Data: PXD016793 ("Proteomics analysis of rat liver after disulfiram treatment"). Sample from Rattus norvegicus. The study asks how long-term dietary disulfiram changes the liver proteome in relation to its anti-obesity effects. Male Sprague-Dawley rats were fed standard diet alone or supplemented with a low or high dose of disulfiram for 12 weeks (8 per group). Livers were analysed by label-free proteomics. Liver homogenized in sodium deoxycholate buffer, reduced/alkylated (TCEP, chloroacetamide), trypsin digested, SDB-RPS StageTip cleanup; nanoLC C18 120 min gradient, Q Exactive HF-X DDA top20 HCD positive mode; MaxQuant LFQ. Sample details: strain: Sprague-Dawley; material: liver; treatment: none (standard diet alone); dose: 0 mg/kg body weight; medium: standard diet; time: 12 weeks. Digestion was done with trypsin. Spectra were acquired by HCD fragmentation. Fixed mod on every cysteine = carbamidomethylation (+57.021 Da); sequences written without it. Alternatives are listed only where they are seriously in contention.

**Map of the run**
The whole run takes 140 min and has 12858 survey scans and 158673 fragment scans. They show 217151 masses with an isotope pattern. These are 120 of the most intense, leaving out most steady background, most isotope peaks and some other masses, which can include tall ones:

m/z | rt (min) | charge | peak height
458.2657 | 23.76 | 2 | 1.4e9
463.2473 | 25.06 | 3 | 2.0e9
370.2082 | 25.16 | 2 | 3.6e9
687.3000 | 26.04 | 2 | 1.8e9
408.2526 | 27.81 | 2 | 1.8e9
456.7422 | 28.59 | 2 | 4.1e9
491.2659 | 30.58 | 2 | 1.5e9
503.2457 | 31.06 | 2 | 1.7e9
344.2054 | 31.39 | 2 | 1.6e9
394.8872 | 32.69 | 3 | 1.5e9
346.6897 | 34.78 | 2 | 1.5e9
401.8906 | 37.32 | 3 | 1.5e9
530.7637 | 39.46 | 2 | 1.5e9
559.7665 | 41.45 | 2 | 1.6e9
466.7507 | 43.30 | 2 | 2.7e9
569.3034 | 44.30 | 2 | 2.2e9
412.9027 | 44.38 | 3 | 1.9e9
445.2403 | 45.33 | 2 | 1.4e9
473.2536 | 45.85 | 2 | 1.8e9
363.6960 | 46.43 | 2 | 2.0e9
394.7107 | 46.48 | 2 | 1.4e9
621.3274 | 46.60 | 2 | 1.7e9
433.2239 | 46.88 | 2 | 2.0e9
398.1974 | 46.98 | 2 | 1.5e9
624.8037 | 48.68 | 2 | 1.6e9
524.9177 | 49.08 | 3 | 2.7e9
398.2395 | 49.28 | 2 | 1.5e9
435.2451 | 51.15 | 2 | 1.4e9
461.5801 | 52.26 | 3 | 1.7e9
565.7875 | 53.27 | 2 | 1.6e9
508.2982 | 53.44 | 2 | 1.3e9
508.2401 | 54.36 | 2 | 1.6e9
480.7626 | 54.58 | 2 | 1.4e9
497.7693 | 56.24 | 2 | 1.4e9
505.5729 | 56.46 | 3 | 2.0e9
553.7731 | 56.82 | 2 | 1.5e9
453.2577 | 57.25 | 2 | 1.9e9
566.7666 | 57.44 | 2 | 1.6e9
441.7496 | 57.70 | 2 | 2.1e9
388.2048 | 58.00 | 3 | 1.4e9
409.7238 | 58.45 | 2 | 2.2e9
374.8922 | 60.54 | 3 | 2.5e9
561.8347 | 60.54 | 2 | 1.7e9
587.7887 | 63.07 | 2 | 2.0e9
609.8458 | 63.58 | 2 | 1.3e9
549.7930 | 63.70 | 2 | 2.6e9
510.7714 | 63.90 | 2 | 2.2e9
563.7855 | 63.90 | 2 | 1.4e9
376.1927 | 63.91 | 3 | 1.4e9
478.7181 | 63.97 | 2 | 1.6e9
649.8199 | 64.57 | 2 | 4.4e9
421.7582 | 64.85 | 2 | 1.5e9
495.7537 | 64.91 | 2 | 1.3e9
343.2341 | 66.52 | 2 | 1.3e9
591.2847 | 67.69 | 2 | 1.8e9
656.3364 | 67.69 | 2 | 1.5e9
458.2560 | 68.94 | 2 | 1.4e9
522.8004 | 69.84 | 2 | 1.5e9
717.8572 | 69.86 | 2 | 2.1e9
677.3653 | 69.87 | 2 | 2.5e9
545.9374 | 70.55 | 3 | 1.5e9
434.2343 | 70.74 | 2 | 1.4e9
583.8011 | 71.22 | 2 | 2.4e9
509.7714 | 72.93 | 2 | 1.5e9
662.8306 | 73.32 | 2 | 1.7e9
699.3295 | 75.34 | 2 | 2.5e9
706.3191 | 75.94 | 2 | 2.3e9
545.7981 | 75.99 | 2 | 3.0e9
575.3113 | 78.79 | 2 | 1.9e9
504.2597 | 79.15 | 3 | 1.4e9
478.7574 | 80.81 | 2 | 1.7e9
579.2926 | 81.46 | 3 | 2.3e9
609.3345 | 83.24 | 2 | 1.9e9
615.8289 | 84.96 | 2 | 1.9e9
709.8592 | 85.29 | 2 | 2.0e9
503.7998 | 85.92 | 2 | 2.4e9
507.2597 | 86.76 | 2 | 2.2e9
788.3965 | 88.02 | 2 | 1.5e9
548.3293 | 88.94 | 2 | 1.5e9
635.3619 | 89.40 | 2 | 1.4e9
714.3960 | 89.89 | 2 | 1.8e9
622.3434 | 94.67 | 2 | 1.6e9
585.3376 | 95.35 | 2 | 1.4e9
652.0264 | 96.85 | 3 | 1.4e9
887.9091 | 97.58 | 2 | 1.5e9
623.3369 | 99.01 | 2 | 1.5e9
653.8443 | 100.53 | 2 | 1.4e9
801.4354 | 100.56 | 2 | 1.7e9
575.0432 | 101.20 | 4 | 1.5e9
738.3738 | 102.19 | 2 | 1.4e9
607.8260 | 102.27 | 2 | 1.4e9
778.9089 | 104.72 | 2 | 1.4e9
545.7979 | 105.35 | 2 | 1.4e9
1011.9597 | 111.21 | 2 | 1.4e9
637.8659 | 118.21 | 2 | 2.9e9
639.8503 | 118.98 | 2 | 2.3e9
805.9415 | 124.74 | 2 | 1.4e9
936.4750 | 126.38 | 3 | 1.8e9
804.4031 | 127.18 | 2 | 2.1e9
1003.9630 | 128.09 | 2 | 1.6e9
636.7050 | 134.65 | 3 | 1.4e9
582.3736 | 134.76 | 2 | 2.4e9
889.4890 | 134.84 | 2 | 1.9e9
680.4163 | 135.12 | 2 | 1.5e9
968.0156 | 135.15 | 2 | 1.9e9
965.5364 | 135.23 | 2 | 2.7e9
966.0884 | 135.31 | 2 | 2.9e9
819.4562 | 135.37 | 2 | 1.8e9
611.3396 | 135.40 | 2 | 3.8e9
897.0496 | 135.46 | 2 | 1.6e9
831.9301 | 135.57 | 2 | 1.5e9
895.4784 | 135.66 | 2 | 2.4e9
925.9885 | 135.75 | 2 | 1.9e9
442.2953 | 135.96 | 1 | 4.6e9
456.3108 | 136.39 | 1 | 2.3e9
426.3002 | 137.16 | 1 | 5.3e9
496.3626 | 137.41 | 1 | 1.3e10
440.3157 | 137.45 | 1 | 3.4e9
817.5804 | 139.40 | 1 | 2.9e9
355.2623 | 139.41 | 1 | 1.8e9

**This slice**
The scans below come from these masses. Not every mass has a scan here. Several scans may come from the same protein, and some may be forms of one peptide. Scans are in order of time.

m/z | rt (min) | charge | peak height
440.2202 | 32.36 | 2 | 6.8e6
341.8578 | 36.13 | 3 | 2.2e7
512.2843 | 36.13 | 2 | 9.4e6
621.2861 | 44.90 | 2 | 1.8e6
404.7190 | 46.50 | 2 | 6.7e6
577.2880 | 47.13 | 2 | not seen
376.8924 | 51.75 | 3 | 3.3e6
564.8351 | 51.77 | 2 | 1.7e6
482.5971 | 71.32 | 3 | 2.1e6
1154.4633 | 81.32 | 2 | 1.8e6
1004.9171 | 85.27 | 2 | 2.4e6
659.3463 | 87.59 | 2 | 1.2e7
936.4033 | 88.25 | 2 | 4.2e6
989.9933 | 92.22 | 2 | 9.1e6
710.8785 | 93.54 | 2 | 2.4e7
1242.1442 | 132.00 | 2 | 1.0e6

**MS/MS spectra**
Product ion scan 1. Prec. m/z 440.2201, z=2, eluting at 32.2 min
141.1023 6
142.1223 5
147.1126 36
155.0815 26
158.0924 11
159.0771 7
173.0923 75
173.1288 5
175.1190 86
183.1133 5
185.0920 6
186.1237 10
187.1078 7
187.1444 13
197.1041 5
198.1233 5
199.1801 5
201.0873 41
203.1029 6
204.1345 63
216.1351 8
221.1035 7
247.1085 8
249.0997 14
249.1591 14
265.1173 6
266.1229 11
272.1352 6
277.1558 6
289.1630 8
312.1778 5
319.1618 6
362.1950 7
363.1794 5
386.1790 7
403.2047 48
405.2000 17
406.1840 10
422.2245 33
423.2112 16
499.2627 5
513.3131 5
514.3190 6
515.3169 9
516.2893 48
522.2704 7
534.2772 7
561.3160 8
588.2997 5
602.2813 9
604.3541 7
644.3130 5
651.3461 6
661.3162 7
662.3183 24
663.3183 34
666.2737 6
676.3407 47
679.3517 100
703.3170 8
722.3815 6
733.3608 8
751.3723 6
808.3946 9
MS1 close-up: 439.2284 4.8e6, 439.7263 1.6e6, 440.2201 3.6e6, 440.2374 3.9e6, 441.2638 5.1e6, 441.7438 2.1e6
Peptide candidates:
* AEYLNNR | 99%
Explained peaks:
141.1023 6 n/a
142.1223 5 n/a
147.1126 36 n/a
155.0815 26 n/a
158.0924 11 y(1)-NH3
159.0771 7 n/a
173.0923 75 a(2)
173.1288 5 n/a
175.1190 86 y(1)
183.1133 5 n/a
185.0920 6 n/a
186.1237 10 n/a
187.1078 7 n/a
187.1444 13 n/a
197.1041 5 n/a
198.1233 5 n/a
199.1801 5 n/a
201.0873 41 b(2)
203.1029 6 n/a
204.1345 63 n/a
216.1351 8 n/a
221.1035 7 n/a
247.1085 8 n/a
249.0997 14 n/a
249.1591 14 internal-YL-CO
265.1173 6 n/a
266.1229 11 n/a
272.1352 6 y(2)-NH3
277.1558 6 internal-YL
289.1630 8 y(2)
312.1778 5 n/a
319.1618 6 n/a
362.1950 7 n/a
363.1794 5 n/a
386.1790 7 y(3)-NH3
403.2047 48 y(3)
405.2000 17 n/a
406.1840 10 n/a
422.2245 33 n/a
423.2112 16 n/a
499.2627 5 y(4)-NH3
513.3131 5 n/a
514.3190 6 n/a
515.3169 9 n/a
516.2893 48 y(4)
522.2704 7 n/a
534.2772 7 n/a
561.3160 8 n/a
588.2997 5 n/a
602.2813 9 n/a
604.3541 7 n/a
644.3130 5 n/a
651.3461 6 n/a
661.3162 7 n/a
662.3183 24 n/a
663.3183 34 n/a
666.2737 6 n/a
676.3407 47 n/a
679.3517 100 y(5)
703.3170 8 n/a
722.3815 6 n/a
733.3608 8 n/a
751.3723 6 n/a
808.3946 9 y(6)

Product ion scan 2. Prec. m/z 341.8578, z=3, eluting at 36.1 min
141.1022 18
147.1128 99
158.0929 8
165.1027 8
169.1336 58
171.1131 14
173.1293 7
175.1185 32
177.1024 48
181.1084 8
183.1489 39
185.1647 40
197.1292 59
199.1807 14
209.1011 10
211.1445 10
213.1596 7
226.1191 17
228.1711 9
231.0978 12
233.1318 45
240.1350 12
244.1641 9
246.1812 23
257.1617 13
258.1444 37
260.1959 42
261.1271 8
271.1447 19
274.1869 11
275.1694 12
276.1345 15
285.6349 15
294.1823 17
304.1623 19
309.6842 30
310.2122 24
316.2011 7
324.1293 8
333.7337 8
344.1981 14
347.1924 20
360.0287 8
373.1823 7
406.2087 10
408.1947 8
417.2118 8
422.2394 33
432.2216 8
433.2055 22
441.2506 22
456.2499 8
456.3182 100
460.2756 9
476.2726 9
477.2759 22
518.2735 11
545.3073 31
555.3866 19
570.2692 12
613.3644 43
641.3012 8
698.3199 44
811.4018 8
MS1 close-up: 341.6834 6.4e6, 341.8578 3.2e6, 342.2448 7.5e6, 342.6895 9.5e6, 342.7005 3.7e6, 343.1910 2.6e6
Peptide candidates:
* VILGAHEER | 99%
Explained peaks:
141.1022 18 n/a
147.1128 99 n/a
158.0929 8 y(1)-NH3
165.1027 8 n/a
169.1336 58 n/a
171.1131 14 n/a
173.1293 7 n/a
175.1185 32 y(1)
177.1024 48 n/a
181.1084 8 n/a
183.1489 39 n/a
185.1647 40 a(2)
197.1292 59 n/a
199.1807 14 n/a
209.1011 10 n/a
211.1445 10 n/a
213.1596 7 b(2)
226.1191 17 n/a
228.1711 9 n/a
231.0978 12 n/a
233.1318 45 n/a
240.1350 12 n/a
244.1641 9 n/a
246.1812 23 n/a
257.1617 13 n/a
258.1444 37 n/a
260.1959 42 n/a
261.1271 8 n/a
271.1447 19 n/a
274.1869 11 n/a
275.1694 12 n/a
276.1345 15 n/a
285.6349 15 y(4)(2+)
294.1823 17 n/a
304.1623 19 y(2)
309.6842 30 n/a
310.2122 24 n/a
316.2011 7 n/a
324.1293 8 n/a
333.7337 8 n/a
344.1981 14 n/a
347.1924 20 n/a
360.0287 8 n/a
373.1823 7 n/a
406.2087 10 y(7)(2+)
408.1947 8 n/a
417.2118 8 n/a
422.2394 33 n/a
432.2216 8 n/a
433.2055 22 y(3)
441.2506 22 n/a
456.2499 8 n/a
456.3182 100 n/a
460.2756 9 n/a
476.2726 9 n/a
477.2759 22 n/a
518.2735 11 n/a
545.3073 31 n/a
555.3866 19 n/a
570.2692 12 y(4)
613.3644 43 n/a
641.3012 8 y(5)
698.3199 44 y(6)
811.4018 8 y(7)

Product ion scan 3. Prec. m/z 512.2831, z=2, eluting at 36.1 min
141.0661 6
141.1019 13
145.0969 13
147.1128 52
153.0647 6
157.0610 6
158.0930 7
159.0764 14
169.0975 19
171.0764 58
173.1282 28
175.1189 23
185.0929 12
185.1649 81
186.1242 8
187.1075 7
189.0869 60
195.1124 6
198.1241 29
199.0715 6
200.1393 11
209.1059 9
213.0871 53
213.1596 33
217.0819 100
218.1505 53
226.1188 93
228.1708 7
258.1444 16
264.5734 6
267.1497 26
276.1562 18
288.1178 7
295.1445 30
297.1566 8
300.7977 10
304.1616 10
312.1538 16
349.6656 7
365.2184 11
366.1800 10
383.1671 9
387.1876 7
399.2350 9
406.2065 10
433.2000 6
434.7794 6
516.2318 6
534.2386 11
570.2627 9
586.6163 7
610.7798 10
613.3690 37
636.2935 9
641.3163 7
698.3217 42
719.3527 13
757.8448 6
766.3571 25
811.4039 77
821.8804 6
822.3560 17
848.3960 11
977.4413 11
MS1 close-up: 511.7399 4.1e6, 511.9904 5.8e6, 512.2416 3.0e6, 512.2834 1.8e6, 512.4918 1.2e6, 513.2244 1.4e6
Same neutral mass as scan 2, at another charge and at about the same time. Recurring here: scan 2's b(2), y(1), y(2), y(3), y(4), y(6), y(7) and y(7)(2+).
Peptide candidates:
* VILGAHEER | 99%
Explained peaks:
141.0661 6 n/a
141.1019 13 n/a
145.0969 13 n/a
147.1128 52 n/a
153.0647 6 n/a
157.0610 6 n/a
158.0930 7 y(1)-NH3
159.0764 14 n/a
169.0975 19 n/a
171.0764 58 n/a
173.1282 28 n/a
175.1189 23 y(1)
185.0929 12 n/a
185.1649 81 a(2)
186.1242 8 n/a
187.1075 7 n/a
189.0869 60 n/a
195.1124 6 n/a
198.1241 29 n/a
199.0715 6 n/a
200.1393 11 n/a
209.1059 9 n/a
213.0871 53 n/a
213.1596 33 b(2)
217.0819 100 n/a
218.1505 53 n/a
226.1188 93 n/a
228.1708 7 n/a
258.1444 16 n/a
264.5734 6 n/a
267.1497 26 n/a
276.1562 18 n/a
288.1178 7 n/a
295.1445 30 n/a
297.1566 8 n/a
300.7977 10 n/a
304.1616 10 y(2)
312.1538 16 n/a
349.6656 7 y(6)(2+)
365.2184 11 n/a
366.1800 10 n/a
383.1671 9 n/a
387.1876 7 n/a
399.2350 9 n/a
406.2065 10 y(7)(2+)
433.2000 6 y(3)
434.7794 6 n/a
516.2318 6 n/a
534.2386 11 n/a
570.2627 9 y(4)
586.6163 7 n/a
610.7798 10 n/a
613.3690 37 n/a
636.2935 9 n/a
641.3163 7 n/a
698.3217 42 y(6)
719.3527 13 n/a
757.8448 6 n/a
766.3571 25 n/a
811.4039 77 y(7)
821.8804 6 n/a
822.3560 17 n/a
848.3960 11 n/a
977.4413 11 n/a

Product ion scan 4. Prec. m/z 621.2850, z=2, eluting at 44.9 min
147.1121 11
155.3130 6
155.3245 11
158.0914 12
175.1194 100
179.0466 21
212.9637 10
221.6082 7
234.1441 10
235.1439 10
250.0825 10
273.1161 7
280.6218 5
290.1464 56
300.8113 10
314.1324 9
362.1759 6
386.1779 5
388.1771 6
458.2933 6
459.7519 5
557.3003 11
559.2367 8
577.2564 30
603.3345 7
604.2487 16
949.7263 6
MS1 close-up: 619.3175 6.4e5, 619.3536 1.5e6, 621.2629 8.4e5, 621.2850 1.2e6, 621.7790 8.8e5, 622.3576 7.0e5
Peptide candidates: no confident match

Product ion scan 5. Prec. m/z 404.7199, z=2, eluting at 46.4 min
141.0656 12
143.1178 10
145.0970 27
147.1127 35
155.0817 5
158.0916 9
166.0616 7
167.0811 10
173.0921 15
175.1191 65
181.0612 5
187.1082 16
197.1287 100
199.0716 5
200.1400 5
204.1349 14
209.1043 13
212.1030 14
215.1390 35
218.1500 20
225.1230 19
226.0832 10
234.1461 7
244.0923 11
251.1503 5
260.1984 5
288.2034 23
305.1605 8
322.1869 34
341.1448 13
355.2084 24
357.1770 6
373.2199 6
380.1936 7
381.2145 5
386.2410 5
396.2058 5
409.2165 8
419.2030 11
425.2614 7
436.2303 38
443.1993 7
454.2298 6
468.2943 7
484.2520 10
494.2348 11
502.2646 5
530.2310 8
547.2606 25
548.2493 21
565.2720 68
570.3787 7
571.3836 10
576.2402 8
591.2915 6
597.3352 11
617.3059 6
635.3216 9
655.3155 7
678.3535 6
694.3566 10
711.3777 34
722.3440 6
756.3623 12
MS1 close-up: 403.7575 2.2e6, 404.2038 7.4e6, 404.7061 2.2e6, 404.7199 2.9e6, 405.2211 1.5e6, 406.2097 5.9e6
Peptide candidates:
* PQDLHAK | 99%
Explained peaks:
141.0656 12 n/a
143.1178 10 n/a
145.0970 27 n/a
147.1127 35 y(1)
155.0817 5 n/a
158.0916 9 n/a
166.0616 7 n/a
167.0811 10 n/a
173.0921 15 n/a
175.1191 65 n/a
181.0612 5 n/a
187.1082 16 n/a
197.1287 100 n/a
199.0716 5 n/a
200.1400 5 y(2)-H2O
204.1349 14 n/a
209.1043 13 n/a
212.1030 14 n/a
215.1390 35 n/a
218.1500 20 y(2)
225.1230 19 n/a
226.0832 10 n/a
234.1461 7 n/a
244.0923 11 n/a
251.1503 5 n/a
260.1984 5 n/a
288.2034 23 n/a
305.1605 8 n/a
322.1869 34 n/a
341.1448 13 b(3)
355.2084 24 y(3)
357.1770 6 n/a
373.2199 6 n/a
380.1936 7 n/a
381.2145 5 n/a
386.2410 5 n/a
396.2058 5 precursor-NH3(2+)
409.2165 8 n/a
419.2030 11 n/a
425.2614 7 n/a
436.2303 38 n/a
443.1993 7 n/a
454.2298 6 b(4)
468.2943 7 y(4)
484.2520 10 n/a
494.2348 11 n/a
502.2646 5 n/a
530.2310 8 n/a
547.2606 25 n/a
548.2493 21 n/a
565.2720 68 n/a
570.3787 7 n/a
571.3836 10 n/a
576.2402 8 n/a
591.2915 6 b(5)
597.3352 11 n/a
617.3059 6 n/a
635.3216 9 n/a
655.3155 7 n/a
678.3535 6 n/a
694.3566 10 y(6)-NH3
711.3777 34 y(6)
722.3440 6 n/a
756.3623 12 n/a

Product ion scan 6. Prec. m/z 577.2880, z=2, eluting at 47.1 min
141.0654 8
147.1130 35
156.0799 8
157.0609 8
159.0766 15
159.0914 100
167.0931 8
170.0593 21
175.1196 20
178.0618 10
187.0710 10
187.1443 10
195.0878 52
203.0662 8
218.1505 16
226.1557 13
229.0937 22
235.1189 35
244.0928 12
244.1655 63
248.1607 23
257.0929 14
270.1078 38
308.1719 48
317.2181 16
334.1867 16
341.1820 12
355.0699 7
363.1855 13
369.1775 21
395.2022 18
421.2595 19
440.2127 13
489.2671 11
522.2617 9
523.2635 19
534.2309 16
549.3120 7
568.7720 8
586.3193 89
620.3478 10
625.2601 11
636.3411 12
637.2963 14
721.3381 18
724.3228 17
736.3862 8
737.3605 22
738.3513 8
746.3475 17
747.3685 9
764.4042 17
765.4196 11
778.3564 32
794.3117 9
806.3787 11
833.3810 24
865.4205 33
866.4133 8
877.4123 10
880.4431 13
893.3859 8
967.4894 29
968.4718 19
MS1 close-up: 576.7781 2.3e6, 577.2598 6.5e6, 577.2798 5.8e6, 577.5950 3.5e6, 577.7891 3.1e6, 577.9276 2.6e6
Peptide candidates:
* WSDTSPHVPK | 99%
Explained peaks:
141.0654 8 n/a
147.1130 35 y(1)
156.0799 8 n/a
157.0609 8 n/a
159.0766 15 n/a
159.0914 100 immonium W
167.0931 8 n/a
170.0593 21 n/a
175.1196 20 n/a
178.0618 10 n/a
187.0710 10 n/a
187.1443 10 n/a
195.0878 52 n/a
203.0662 8 n/a
218.1505 16 n/a
226.1557 13 y(2)-H2O
229.0937 22 n/a
235.1189 35 n/a
244.0928 12 n/a
244.1655 63 y(2)
248.1607 23 n/a
257.0929 14 n/a
270.1078 38 n/a
308.1719 48 n/a
317.2181 16 n/a
334.1867 16 internal-PHV
341.1820 12 n/a
355.0699 7 n/a
363.1855 13 n/a
369.1775 21 n/a
395.2022 18 n/a
421.2595 19 n/a
440.2127 13 n/a
489.2671 11 n/a
522.2617 9 n/a
523.2635 19 n/a
534.2309 16 n/a
549.3120 7 n/a
568.7720 8 precursor-NH3(2+)
586.3193 89 n/a
620.3478 10 n/a
625.2601 11 n/a
636.3411 12 n/a
637.2963 14 n/a
721.3381 18 n/a
724.3228 17 n/a
736.3862 8 n/a
737.3605 22 n/a
738.3513 8 n/a
746.3475 17 n/a
747.3685 9 n/a
764.4042 17 n/a
765.4196 11 y(7)
778.3564 32 n/a
794.3117 9 n/a
806.3787 11 n/a
833.3810 24 n/a
865.4205 33 n/a
866.4133 8 n/a
877.4123 10 n/a
880.4431 13 y(8)
893.3859 8 n/a
967.4894 29 y(9)
968.4718 19 n/a
Apparently also in the isolation window: GHIISDGGCSCPGDVAK, 3+, precursor 577.26. Ions: b(2) = 195.0878; y(2) = 218.1505; b(3) = 308.1719; y(3) = 317.2181; y(5) = 489.2671; y(6) = 586.3193; b(8) = 737.3605; y(7) = 746.3475; y(8) = 833.3810

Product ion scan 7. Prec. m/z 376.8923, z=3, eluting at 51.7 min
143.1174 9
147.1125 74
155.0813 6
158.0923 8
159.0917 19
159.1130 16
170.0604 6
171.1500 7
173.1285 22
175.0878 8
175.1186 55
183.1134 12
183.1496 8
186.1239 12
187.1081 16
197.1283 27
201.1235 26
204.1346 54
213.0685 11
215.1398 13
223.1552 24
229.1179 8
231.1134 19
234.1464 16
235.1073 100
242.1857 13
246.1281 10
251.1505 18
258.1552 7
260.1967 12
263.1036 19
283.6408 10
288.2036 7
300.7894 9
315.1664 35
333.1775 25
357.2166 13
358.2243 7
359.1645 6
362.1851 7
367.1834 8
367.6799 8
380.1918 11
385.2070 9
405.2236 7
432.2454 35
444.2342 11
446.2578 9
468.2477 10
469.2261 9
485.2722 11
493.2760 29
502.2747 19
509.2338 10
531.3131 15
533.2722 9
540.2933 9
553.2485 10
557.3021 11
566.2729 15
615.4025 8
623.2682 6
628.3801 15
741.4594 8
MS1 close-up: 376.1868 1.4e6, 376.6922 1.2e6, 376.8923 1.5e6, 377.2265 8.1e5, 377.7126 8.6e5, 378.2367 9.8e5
Peptide candidates:
* LKDIQVVEGK | 98%
Explained peaks:
143.1174 9 n/a
147.1125 74 y(1)
155.0813 6 n/a
158.0923 8 n/a
159.0917 19 n/a
159.1130 16 n/a
170.0604 6 n/a
171.1500 7 n/a
173.1285 22 n/a
175.0878 8 n/a
175.1186 55 n/a
183.1134 12 n/a
183.1496 8 n/a
186.1239 12 y(2)-H2O
187.1081 16 y(2)-NH3
197.1283 27 n/a
201.1235 26 n/a
204.1346 54 y(2)
213.0685 11 n/a
215.1398 13 n/a
223.1552 24 n/a
229.1179 8 n/a
231.1134 19 n/a
234.1464 16 n/a
235.1073 100 n/a
242.1857 13 b(2)
246.1281 10 n/a
251.1505 18 n/a
258.1552 7 y(7)(3+)
260.1967 12 n/a
263.1036 19 n/a
283.6408 10 n/a
288.2036 7 n/a
300.7894 9 n/a
315.1664 35 y(3)-H2O
333.1775 25 y(3)
357.2166 13 b(3)
358.2243 7 n/a
359.1645 6 n/a
362.1851 7 n/a
367.1834 8 n/a
367.6799 8 n/a
380.1918 11 n/a
385.2070 9 internal-VVEG
405.2236 7 n/a
432.2454 35 y(4)
444.2342 11 n/a
446.2578 9 n/a
468.2477 10 n/a
469.2261 9 n/a
485.2722 11 internal-KDIQ
493.2760 29 n/a
502.2747 19 n/a
509.2338 10 n/a
531.3131 15 y(5)
533.2722 9 n/a
540.2933 9 n/a
553.2485 10 n/a
557.3021 11 n/a
566.2729 15 n/a
615.4025 8 n/a
623.2682 6 n/a
628.3801 15 n/a
741.4594 8 n/a

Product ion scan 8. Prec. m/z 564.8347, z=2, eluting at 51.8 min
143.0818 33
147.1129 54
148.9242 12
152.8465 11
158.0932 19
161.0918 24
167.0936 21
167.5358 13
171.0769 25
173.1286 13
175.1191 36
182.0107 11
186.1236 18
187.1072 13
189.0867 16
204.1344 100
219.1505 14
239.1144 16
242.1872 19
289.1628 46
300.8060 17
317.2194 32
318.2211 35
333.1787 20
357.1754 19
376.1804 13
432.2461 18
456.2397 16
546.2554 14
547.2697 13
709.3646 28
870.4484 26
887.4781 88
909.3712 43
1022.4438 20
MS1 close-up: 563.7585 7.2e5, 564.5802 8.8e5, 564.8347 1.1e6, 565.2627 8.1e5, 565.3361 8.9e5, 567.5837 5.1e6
The same neutral mass as scan 7, at another charge and at about the same time. Shared peaks include that scan's b(2), y(1), y(2), y(3) and y(4).
Peptide candidates:
* LKDIQVVEGK | 98%
Explained peaks:
143.0818 33 n/a
147.1129 54 y(1)
148.9242 12 n/a
152.8465 11 n/a
158.0932 19 n/a
161.0918 24 n/a
167.0936 21 n/a
167.5358 13 n/a
171.0769 25 n/a
173.1286 13 n/a
175.1191 36 n/a
182.0107 11 n/a
186.1236 18 y(2)-H2O
187.1072 13 y(2)-NH3
189.0867 16 n/a
204.1344 100 y(2)
219.1505 14 n/a
239.1144 16 n/a
242.1872 19 b(2)
289.1628 46 n/a
300.8060 17 n/a
317.2194 32 n/a
318.2211 35 n/a
333.1787 20 y(3)
357.1754 19 internal-DIQ
376.1804 13 n/a
432.2461 18 y(4)
456.2397 16 n/a
546.2554 14 n/a
547.2697 13 n/a
709.3646 28 n/a
870.4484 26 y(8)-NH3
887.4781 88 y(8)
909.3712 43 n/a
1022.4438 20 n/a

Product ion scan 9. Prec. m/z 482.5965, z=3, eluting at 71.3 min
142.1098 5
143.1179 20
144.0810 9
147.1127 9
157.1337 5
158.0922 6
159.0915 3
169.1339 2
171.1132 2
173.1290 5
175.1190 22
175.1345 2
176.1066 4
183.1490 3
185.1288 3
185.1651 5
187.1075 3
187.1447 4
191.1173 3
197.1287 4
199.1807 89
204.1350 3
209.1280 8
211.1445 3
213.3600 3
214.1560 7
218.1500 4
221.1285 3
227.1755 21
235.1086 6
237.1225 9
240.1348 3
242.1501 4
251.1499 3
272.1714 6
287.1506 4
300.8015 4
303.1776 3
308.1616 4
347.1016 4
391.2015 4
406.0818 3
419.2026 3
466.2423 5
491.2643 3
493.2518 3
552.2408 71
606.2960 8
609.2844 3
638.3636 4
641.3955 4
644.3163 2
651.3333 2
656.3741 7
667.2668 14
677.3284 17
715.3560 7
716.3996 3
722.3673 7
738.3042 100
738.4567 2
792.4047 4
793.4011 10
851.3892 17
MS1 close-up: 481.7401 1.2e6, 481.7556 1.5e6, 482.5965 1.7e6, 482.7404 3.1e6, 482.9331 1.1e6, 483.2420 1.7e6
Peptide candidates:
* KQLAAGSIADCLAK | 90%
Explained peaks:
142.1098 5 n/a
143.1179 20 n/a
144.0810 9 n/a
147.1127 9 y(1)
157.1337 5 n/a
158.0922 6 n/a
159.0915 3 n/a
169.1339 2 n/a
171.1132 2 n/a
173.1290 5 n/a
175.1190 22 n/a
175.1345 2 n/a
176.1066 4 n/a
183.1490 3 n/a
185.1288 3 n/a
185.1651 5 n/a
187.1075 3 n/a
187.1447 4 n/a
191.1173 3 n/a
197.1287 4 n/a
199.1807 89 n/a
204.1350 3 n/a
209.1280 8 n/a
211.1445 3 n/a
213.3600 3 n/a
214.1560 7 n/a
218.1500 4 y(2)
221.1285 3 n/a
227.1755 21 n/a
235.1086 6 n/a
237.1225 9 n/a
240.1348 3 b(2)-NH3
242.1501 4 n/a
251.1499 3 n/a
272.1714 6 n/a
287.1506 4 n/a
300.8015 4 n/a
303.1776 3 n/a
308.1616 4 n/a
347.1016 4 n/a
391.2015 4 n/a
406.0818 3 n/a
419.2026 3 n/a
466.2423 5 n/a
491.2643 3 y(4)
493.2518 3 n/a
552.2408 71 n/a
606.2960 8 y(5)
609.2844 3 n/a
638.3636 4 b(7)-H2O
641.3955 4 n/a
644.3163 2 n/a
651.3333 2 n/a
656.3741 7 b(7)
667.2668 14 n/a
677.3284 17 y(6)
715.3560 7 n/a
716.3996 3 n/a
722.3673 7 n/a
738.3042 100 n/a
738.4567 2 n/a
792.4047 4 n/a
793.4011 10 n/a
851.3892 17 n/a

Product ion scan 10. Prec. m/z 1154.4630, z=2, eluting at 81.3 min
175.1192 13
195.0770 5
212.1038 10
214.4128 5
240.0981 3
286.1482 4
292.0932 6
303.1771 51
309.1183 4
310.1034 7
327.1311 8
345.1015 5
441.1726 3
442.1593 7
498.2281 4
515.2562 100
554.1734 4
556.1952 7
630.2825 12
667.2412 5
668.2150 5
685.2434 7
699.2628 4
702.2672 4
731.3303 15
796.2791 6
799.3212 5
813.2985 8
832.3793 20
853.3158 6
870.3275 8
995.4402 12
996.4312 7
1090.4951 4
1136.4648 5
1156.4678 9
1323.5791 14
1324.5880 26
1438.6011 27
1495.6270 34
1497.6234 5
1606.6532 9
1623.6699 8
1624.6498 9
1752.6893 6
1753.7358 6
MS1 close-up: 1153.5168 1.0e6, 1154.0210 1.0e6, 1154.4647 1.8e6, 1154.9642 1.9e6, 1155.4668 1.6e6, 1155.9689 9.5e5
Peptide candidates:
* NPDNDEQGPWCYTTDPDQR | 99%
Explained peaks:
175.1192 13 y(1)
195.0770 5 b(2)-NH3
212.1038 10 b(2)
214.4128 5 n/a
240.0981 3 n/a
286.1482 4 y(2)-NH3
292.0932 6 n/a
303.1771 51 y(2)
309.1183 4 b(3)-H2O
310.1034 7 b(3)-NH3
327.1311 8 b(3)
345.1015 5 internal-DND
441.1726 3 b(4)
442.1593 7 internal-PDND
498.2281 4 y(4)-NH3
515.2562 100 y(4)
554.1734 4 n/a
556.1952 7 b(5)
630.2825 12 y(5)
667.2412 5 n/a
668.2150 5 b(6)-NH3
685.2434 7 b(6)
699.2628 4 n/a
702.2672 4 n/a
731.3303 15 y(6)
796.2791 6 b(7)-NH3
799.3212 5 n/a
813.2985 8 b(7)
832.3793 20 y(7)
853.3158 6 n/a
870.3275 8 b(8)
995.4402 12 y(8)
996.4312 7 n/a
1090.4951 4 n/a
1136.4648 5 n/a
1156.4678 9 n/a
1323.5791 14 n/a
1324.5880 26 n/a
1438.6011 27 y(11)
1495.6270 34 y(12)
1497.6234 5 n/a
1606.6532 9 y(13)-NH3
1623.6699 8 y(13)
1624.6498 9 n/a
1752.6893 6 n/a
1753.7358 6 n/a

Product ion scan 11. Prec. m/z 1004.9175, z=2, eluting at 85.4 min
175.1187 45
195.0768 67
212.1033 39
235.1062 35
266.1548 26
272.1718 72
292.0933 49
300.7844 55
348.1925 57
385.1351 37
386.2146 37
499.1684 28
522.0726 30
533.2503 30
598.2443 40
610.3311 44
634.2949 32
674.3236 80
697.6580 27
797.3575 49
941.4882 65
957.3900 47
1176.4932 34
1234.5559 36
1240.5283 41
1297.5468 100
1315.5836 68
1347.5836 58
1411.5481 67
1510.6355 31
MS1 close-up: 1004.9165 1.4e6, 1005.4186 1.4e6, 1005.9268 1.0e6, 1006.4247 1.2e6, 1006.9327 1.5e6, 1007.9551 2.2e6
Peptide candidates:
* NPDGDVNGPWCYTM(ox)NPR | 99%
Explained peaks:
175.1187 45 y(1)
195.0768 67 b(2)-NH3
212.1033 39 b(2)
235.1062 35 n/a
266.1548 26 n/a
272.1718 72 y(2)
292.0933 49 n/a
300.7844 55 n/a
348.1925 57 n/a
385.1351 37 internal-PDGD
386.2146 37 y(3)
499.1684 28 n/a
522.0726 30 n/a
533.2503 30 y(4)
598.2443 40 b(6)
610.3311 44 n/a
634.2949 32 y(5)
674.3236 80 n/a
697.6580 27 n/a
797.3575 49 y(6)
941.4882 65 n/a
957.3900 47 y(7)
1176.4932 34 n/a
1234.5559 36 n/a
1240.5283 41 y(9)
1297.5468 100 y(10)
1315.5836 68 n/a
1347.5836 58 y(11)-CH4SO
1411.5481 67 n/a
1510.6355 31 y(12)

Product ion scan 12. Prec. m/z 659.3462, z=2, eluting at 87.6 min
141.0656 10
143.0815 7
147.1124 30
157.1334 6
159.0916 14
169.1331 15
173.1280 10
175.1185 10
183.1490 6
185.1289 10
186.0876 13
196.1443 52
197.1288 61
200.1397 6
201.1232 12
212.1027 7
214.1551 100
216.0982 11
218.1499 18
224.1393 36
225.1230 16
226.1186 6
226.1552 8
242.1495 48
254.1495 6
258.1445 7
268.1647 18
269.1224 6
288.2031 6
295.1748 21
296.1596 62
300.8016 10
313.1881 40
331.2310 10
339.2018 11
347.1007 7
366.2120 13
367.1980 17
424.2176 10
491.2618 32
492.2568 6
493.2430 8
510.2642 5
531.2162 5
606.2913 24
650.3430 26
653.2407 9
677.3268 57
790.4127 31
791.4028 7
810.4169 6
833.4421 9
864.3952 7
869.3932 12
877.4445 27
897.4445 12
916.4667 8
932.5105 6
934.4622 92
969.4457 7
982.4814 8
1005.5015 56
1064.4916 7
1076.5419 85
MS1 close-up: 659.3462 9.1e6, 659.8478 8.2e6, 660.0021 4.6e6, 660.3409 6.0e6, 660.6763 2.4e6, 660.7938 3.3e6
Compared with scan 9, the neutral mass is about 128.09 Da lighter. The peaks in common include that scan's y(1), y(2), y(4), y(5) and y(6).
Peptide candidates:
* QLAAGSIADCLAK | 99%
Explained peaks:
141.0656 10 n/a
143.0815 7 internal-AA
147.1124 30 y(1)
157.1334 6 internal-LA-CO
159.0916 14 n/a
169.1331 15 n/a
173.1280 10 n/a
175.1185 10 n/a
183.1490 6 n/a
185.1289 10 internal-LA
186.0876 13 n/a
196.1443 52 n/a
197.1288 61 n/a
200.1397 6 y(2)-H2O
201.1232 12 y(2)-NH3
212.1027 7 n/a
214.1551 100 a(2)
216.0982 11 internal-AGS
218.1499 18 y(2)
224.1393 36 b(2)-H2O
225.1230 16 b(2)-NH3
226.1186 6 n/a
226.1552 8 n/a
242.1495 48 b(2)
254.1495 6 n/a
258.1445 7 internal-GSI
268.1647 18 n/a
269.1224 6 n/a
288.2031 6 n/a
295.1748 21 b(3)-H2O
296.1596 62 b(3)-NH3
300.8016 10 n/a
313.1881 40 b(3)
331.2310 10 y(3)
339.2018 11 n/a
347.1007 7 internal-ADC
366.2120 13 b(4)-H2O
367.1980 17 b(4)-NH3
424.2176 10 b(5)-NH3
491.2618 32 y(4)
492.2568 6 n/a
493.2430 8 n/a
510.2642 5 b(6)-H2O
531.2162 5 n/a
606.2913 24 y(5)
650.3430 26 precursor-H2O(2+)
653.2407 9 n/a
677.3268 57 y(6)
790.4127 31 y(7)
791.4028 7 n/a
810.4169 6 n/a
833.4421 9 n/a
864.3952 7 n/a
869.3932 12 n/a
877.4445 27 y(8)
897.4445 12 n/a
916.4667 8 n/a
932.5105 6 n/a
934.4622 92 y(9)
969.4457 7 b(10)-H2O
982.4814 8 n/a
1005.5015 56 y(10)
1064.4916 7 n/a
1076.5419 85 y(11)
Apparently also in the isolation window: GAM(ox)LTHQNIVSNM(ox)AAFLK, 3+, precursor 660.00. Ions: y(7) = 810.4169; b(8) = 869.3932; y(8) = 897.4445; b(9) = 982.4814

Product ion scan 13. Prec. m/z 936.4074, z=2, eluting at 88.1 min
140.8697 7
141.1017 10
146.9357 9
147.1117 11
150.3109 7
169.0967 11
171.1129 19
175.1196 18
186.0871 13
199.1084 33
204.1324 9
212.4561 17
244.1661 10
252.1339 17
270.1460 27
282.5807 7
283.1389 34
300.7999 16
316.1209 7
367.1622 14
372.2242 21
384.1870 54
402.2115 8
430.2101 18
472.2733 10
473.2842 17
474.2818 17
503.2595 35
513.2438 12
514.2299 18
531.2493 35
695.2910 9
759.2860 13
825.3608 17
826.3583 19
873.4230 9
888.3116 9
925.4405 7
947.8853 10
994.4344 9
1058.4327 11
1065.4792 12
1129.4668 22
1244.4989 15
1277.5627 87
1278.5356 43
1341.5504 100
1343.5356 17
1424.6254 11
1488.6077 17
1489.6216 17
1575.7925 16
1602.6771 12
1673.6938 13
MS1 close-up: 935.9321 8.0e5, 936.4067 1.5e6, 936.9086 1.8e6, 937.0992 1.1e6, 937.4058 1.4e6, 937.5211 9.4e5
Peptide candidates:
* TPANFPDAGLEM(ox)NYCR | 99%
Explained peaks:
140.8697 7 n/a
141.1017 10 internal-PA-CO
146.9357 9 n/a
147.1117 11 n/a
150.3109 7 n/a
169.0967 11 internal-PA
171.1129 19 a(2)
175.1196 18 y(1)
186.0871 13 internal-AN
199.1084 33 b(2)
204.1324 9 n/a
212.4561 17 n/a
244.1661 10 n/a
252.1339 17 b(3)-H2O
270.1460 27 b(3)
282.5807 7 n/a
283.1389 34 internal-PAN
300.7999 16 n/a
316.1209 7 n/a
367.1622 14 b(4)-NH3
372.2242 21 n/a
384.1870 54 b(4)
402.2115 8 n/a
430.2101 18 internal-PANF
472.2733 10 n/a
473.2842 17 n/a
474.2818 17 n/a
503.2595 35 a(5)
513.2438 12 b(5)-H2O
514.2299 18 b(5)-NH3
531.2493 35 b(5)
695.2910 9 y(5)-CH4SO
759.2860 13 y(5)
825.3608 17 n/a
826.3583 19 n/a
873.4230 9 n/a
888.3116 9 n/a
925.4405 7 n/a
947.8853 10 n/a
994.4344 9 y(8)-CH4SO
1058.4327 11 y(8)
1065.4792 12 y(9)-CH4SO
1129.4668 22 y(9)
1244.4989 15 y(10)
1277.5627 87 n/a
1278.5356 43 n/a
1341.5504 100 y(11)
1343.5356 17 n/a
1424.6254 11 y(12)-CH4SO
1488.6077 17 y(12)
1489.6216 17 y(12) M+1
1575.7925 16 n/a
1602.6771 12 y(13)
1673.6938 13 y(14)

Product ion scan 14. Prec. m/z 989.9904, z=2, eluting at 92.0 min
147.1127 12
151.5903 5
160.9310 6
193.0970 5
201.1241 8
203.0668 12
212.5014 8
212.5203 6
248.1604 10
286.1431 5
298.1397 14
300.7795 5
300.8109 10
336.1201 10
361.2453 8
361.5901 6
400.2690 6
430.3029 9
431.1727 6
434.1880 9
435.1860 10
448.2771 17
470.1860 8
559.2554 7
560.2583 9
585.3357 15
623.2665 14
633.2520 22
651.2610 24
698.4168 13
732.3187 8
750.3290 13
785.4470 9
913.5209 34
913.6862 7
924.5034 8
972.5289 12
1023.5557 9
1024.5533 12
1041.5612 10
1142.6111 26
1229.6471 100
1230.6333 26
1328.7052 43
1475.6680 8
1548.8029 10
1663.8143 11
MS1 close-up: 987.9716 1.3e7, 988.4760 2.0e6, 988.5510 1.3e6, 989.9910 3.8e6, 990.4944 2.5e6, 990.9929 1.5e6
Peptide candidates:
* DSLDGYVSTQGASLHSLTK | 99%
Explained peaks:
147.1127 12 y(1)
151.5903 5 n/a
160.9310 6 n/a
193.0970 5 n/a
201.1241 8 internal-SL
203.0668 12 b(2)
212.5014 8 n/a
212.5203 6 n/a
248.1604 10 y(2)
286.1431 5 n/a
298.1397 14 b(3)-H2O
300.7795 5 n/a
300.8109 10 n/a
336.1201 10 internal-DGY
361.2453 8 y(3)
361.5901 6 n/a
400.2690 6 n/a
430.3029 9 n/a
431.1727 6 b(4)
434.1880 9 n/a
435.1860 10 internal-DGYV
448.2771 17 y(4)
470.1860 8 b(5)-H2O
559.2554 7 n/a
560.2583 9 n/a
585.3357 15 y(5)
623.2665 14 a(6)
633.2520 22 b(6)-H2O
651.2610 24 b(6)
698.4168 13 y(6)
732.3187 8 b(7)-H2O
750.3290 13 b(7)
785.4470 9 y(7)
913.5209 34 y(9)
913.6862 7 n/a
924.5034 8 n/a
972.5289 12 n/a
1023.5557 9 y(10)-H2O
1024.5533 12 y(10)-NH3
1041.5612 10 y(10)
1142.6111 26 y(11)
1229.6471 100 y(12)
1230.6333 26 n/a
1328.7052 43 y(13)
1475.6680 8 n/a
1548.8029 10 y(15)
1663.8143 11 y(16)

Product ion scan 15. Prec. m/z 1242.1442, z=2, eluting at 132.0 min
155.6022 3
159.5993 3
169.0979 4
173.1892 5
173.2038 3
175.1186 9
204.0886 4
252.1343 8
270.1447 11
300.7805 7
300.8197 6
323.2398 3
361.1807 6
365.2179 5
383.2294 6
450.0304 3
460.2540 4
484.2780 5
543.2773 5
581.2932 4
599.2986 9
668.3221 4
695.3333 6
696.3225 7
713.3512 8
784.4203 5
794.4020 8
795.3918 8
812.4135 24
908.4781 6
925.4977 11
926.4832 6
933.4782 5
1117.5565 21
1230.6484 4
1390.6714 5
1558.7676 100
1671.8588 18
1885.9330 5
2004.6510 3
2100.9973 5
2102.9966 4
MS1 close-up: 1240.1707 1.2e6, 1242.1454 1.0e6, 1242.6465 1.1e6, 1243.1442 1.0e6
Peptide candidates:
* PATITDNVIPACLPSPNYVVADR | 90%
Explained peaks:
155.6022 3 n/a
159.5993 3 n/a
169.0979 4 b(2)
173.1892 5 n/a
173.2038 3 n/a
175.1186 9 y(1)
204.0886 4 n/a
252.1343 8 b(3)-H2O
270.1447 11 b(3)
300.7805 7 n/a
300.8197 6 n/a
323.2398 3 n/a
361.1807 6 y(3)
365.2179 5 b(4)-H2O
383.2294 6 b(4)
450.0304 3 n/a
460.2540 4 y(4)
484.2780 5 b(5)
543.2773 5 n/a
581.2932 4 b(6)-H2O
599.2986 9 b(6)
668.3221 4 n/a
695.3333 6 b(7)-H2O
696.3225 7 b(7)-NH3
713.3512 8 b(7)
784.4203 5 a(8)
794.4020 8 b(8)-H2O
795.3918 8 b(8)-NH3
812.4135 24 b(8)
908.4781 6 b(9)-NH3
925.4977 11 b(9)
926.4832 6 n/a
933.4782 5 y(8)
1117.5565 21 y(10)
1230.6484 4 y(11)
1390.6714 5 y(12)
1558.7676 100 y(14)
1671.8588 18 y(15)
1885.9330 5 n/a
2004.6510 3 n/a
2100.9973 5 y(19)
2102.9966 4 n/a

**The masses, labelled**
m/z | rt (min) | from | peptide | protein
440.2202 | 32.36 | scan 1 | AEYLNNR | Plg
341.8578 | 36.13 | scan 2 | VILGAHEER | Plg
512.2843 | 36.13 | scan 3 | VILGAHEER | Plg
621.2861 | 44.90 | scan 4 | unlabelled | -
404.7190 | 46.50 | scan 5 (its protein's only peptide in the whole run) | PQDLHAK | Zfp385d (rests on one peptide)
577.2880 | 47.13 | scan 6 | WSDTSPHVPK | Plg
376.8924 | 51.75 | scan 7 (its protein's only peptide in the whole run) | LKDIQVVEGK | Nudcd1 (rests on one peptide)
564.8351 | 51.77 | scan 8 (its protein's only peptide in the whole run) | LKDIQVVEGK | Nudcd1 (rests on one peptide)
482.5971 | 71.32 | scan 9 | KQLAAGSIADCLAK | Plg
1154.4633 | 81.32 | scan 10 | NPDNDEQGPWCYTTDPDQR | Plg
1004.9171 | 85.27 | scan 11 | NPDGDVNGPWCYTM(ox)NPR | Plg
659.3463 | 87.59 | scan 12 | QLAAGSIADCLAK | Plg
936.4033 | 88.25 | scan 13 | TPANFPDAGLEM(ox)NYCR | Plg
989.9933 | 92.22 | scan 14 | DSLDGYVSTQGASLHSLTK | Plg
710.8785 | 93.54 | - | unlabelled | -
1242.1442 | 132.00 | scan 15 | PATITDNVIPACLPSPNYVVADR | Plg

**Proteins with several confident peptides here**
- Scans 1, 2, 3, 6, 9, 10, 11, 12, 13, 14 and 15: 10 peptides of Plasminogen (Plg, Q01177). These scans cover residues 20-52, 127-136, 154-172, 411-426, 533-549, 637-645, 676-698 and 734-740 of its 812 residues.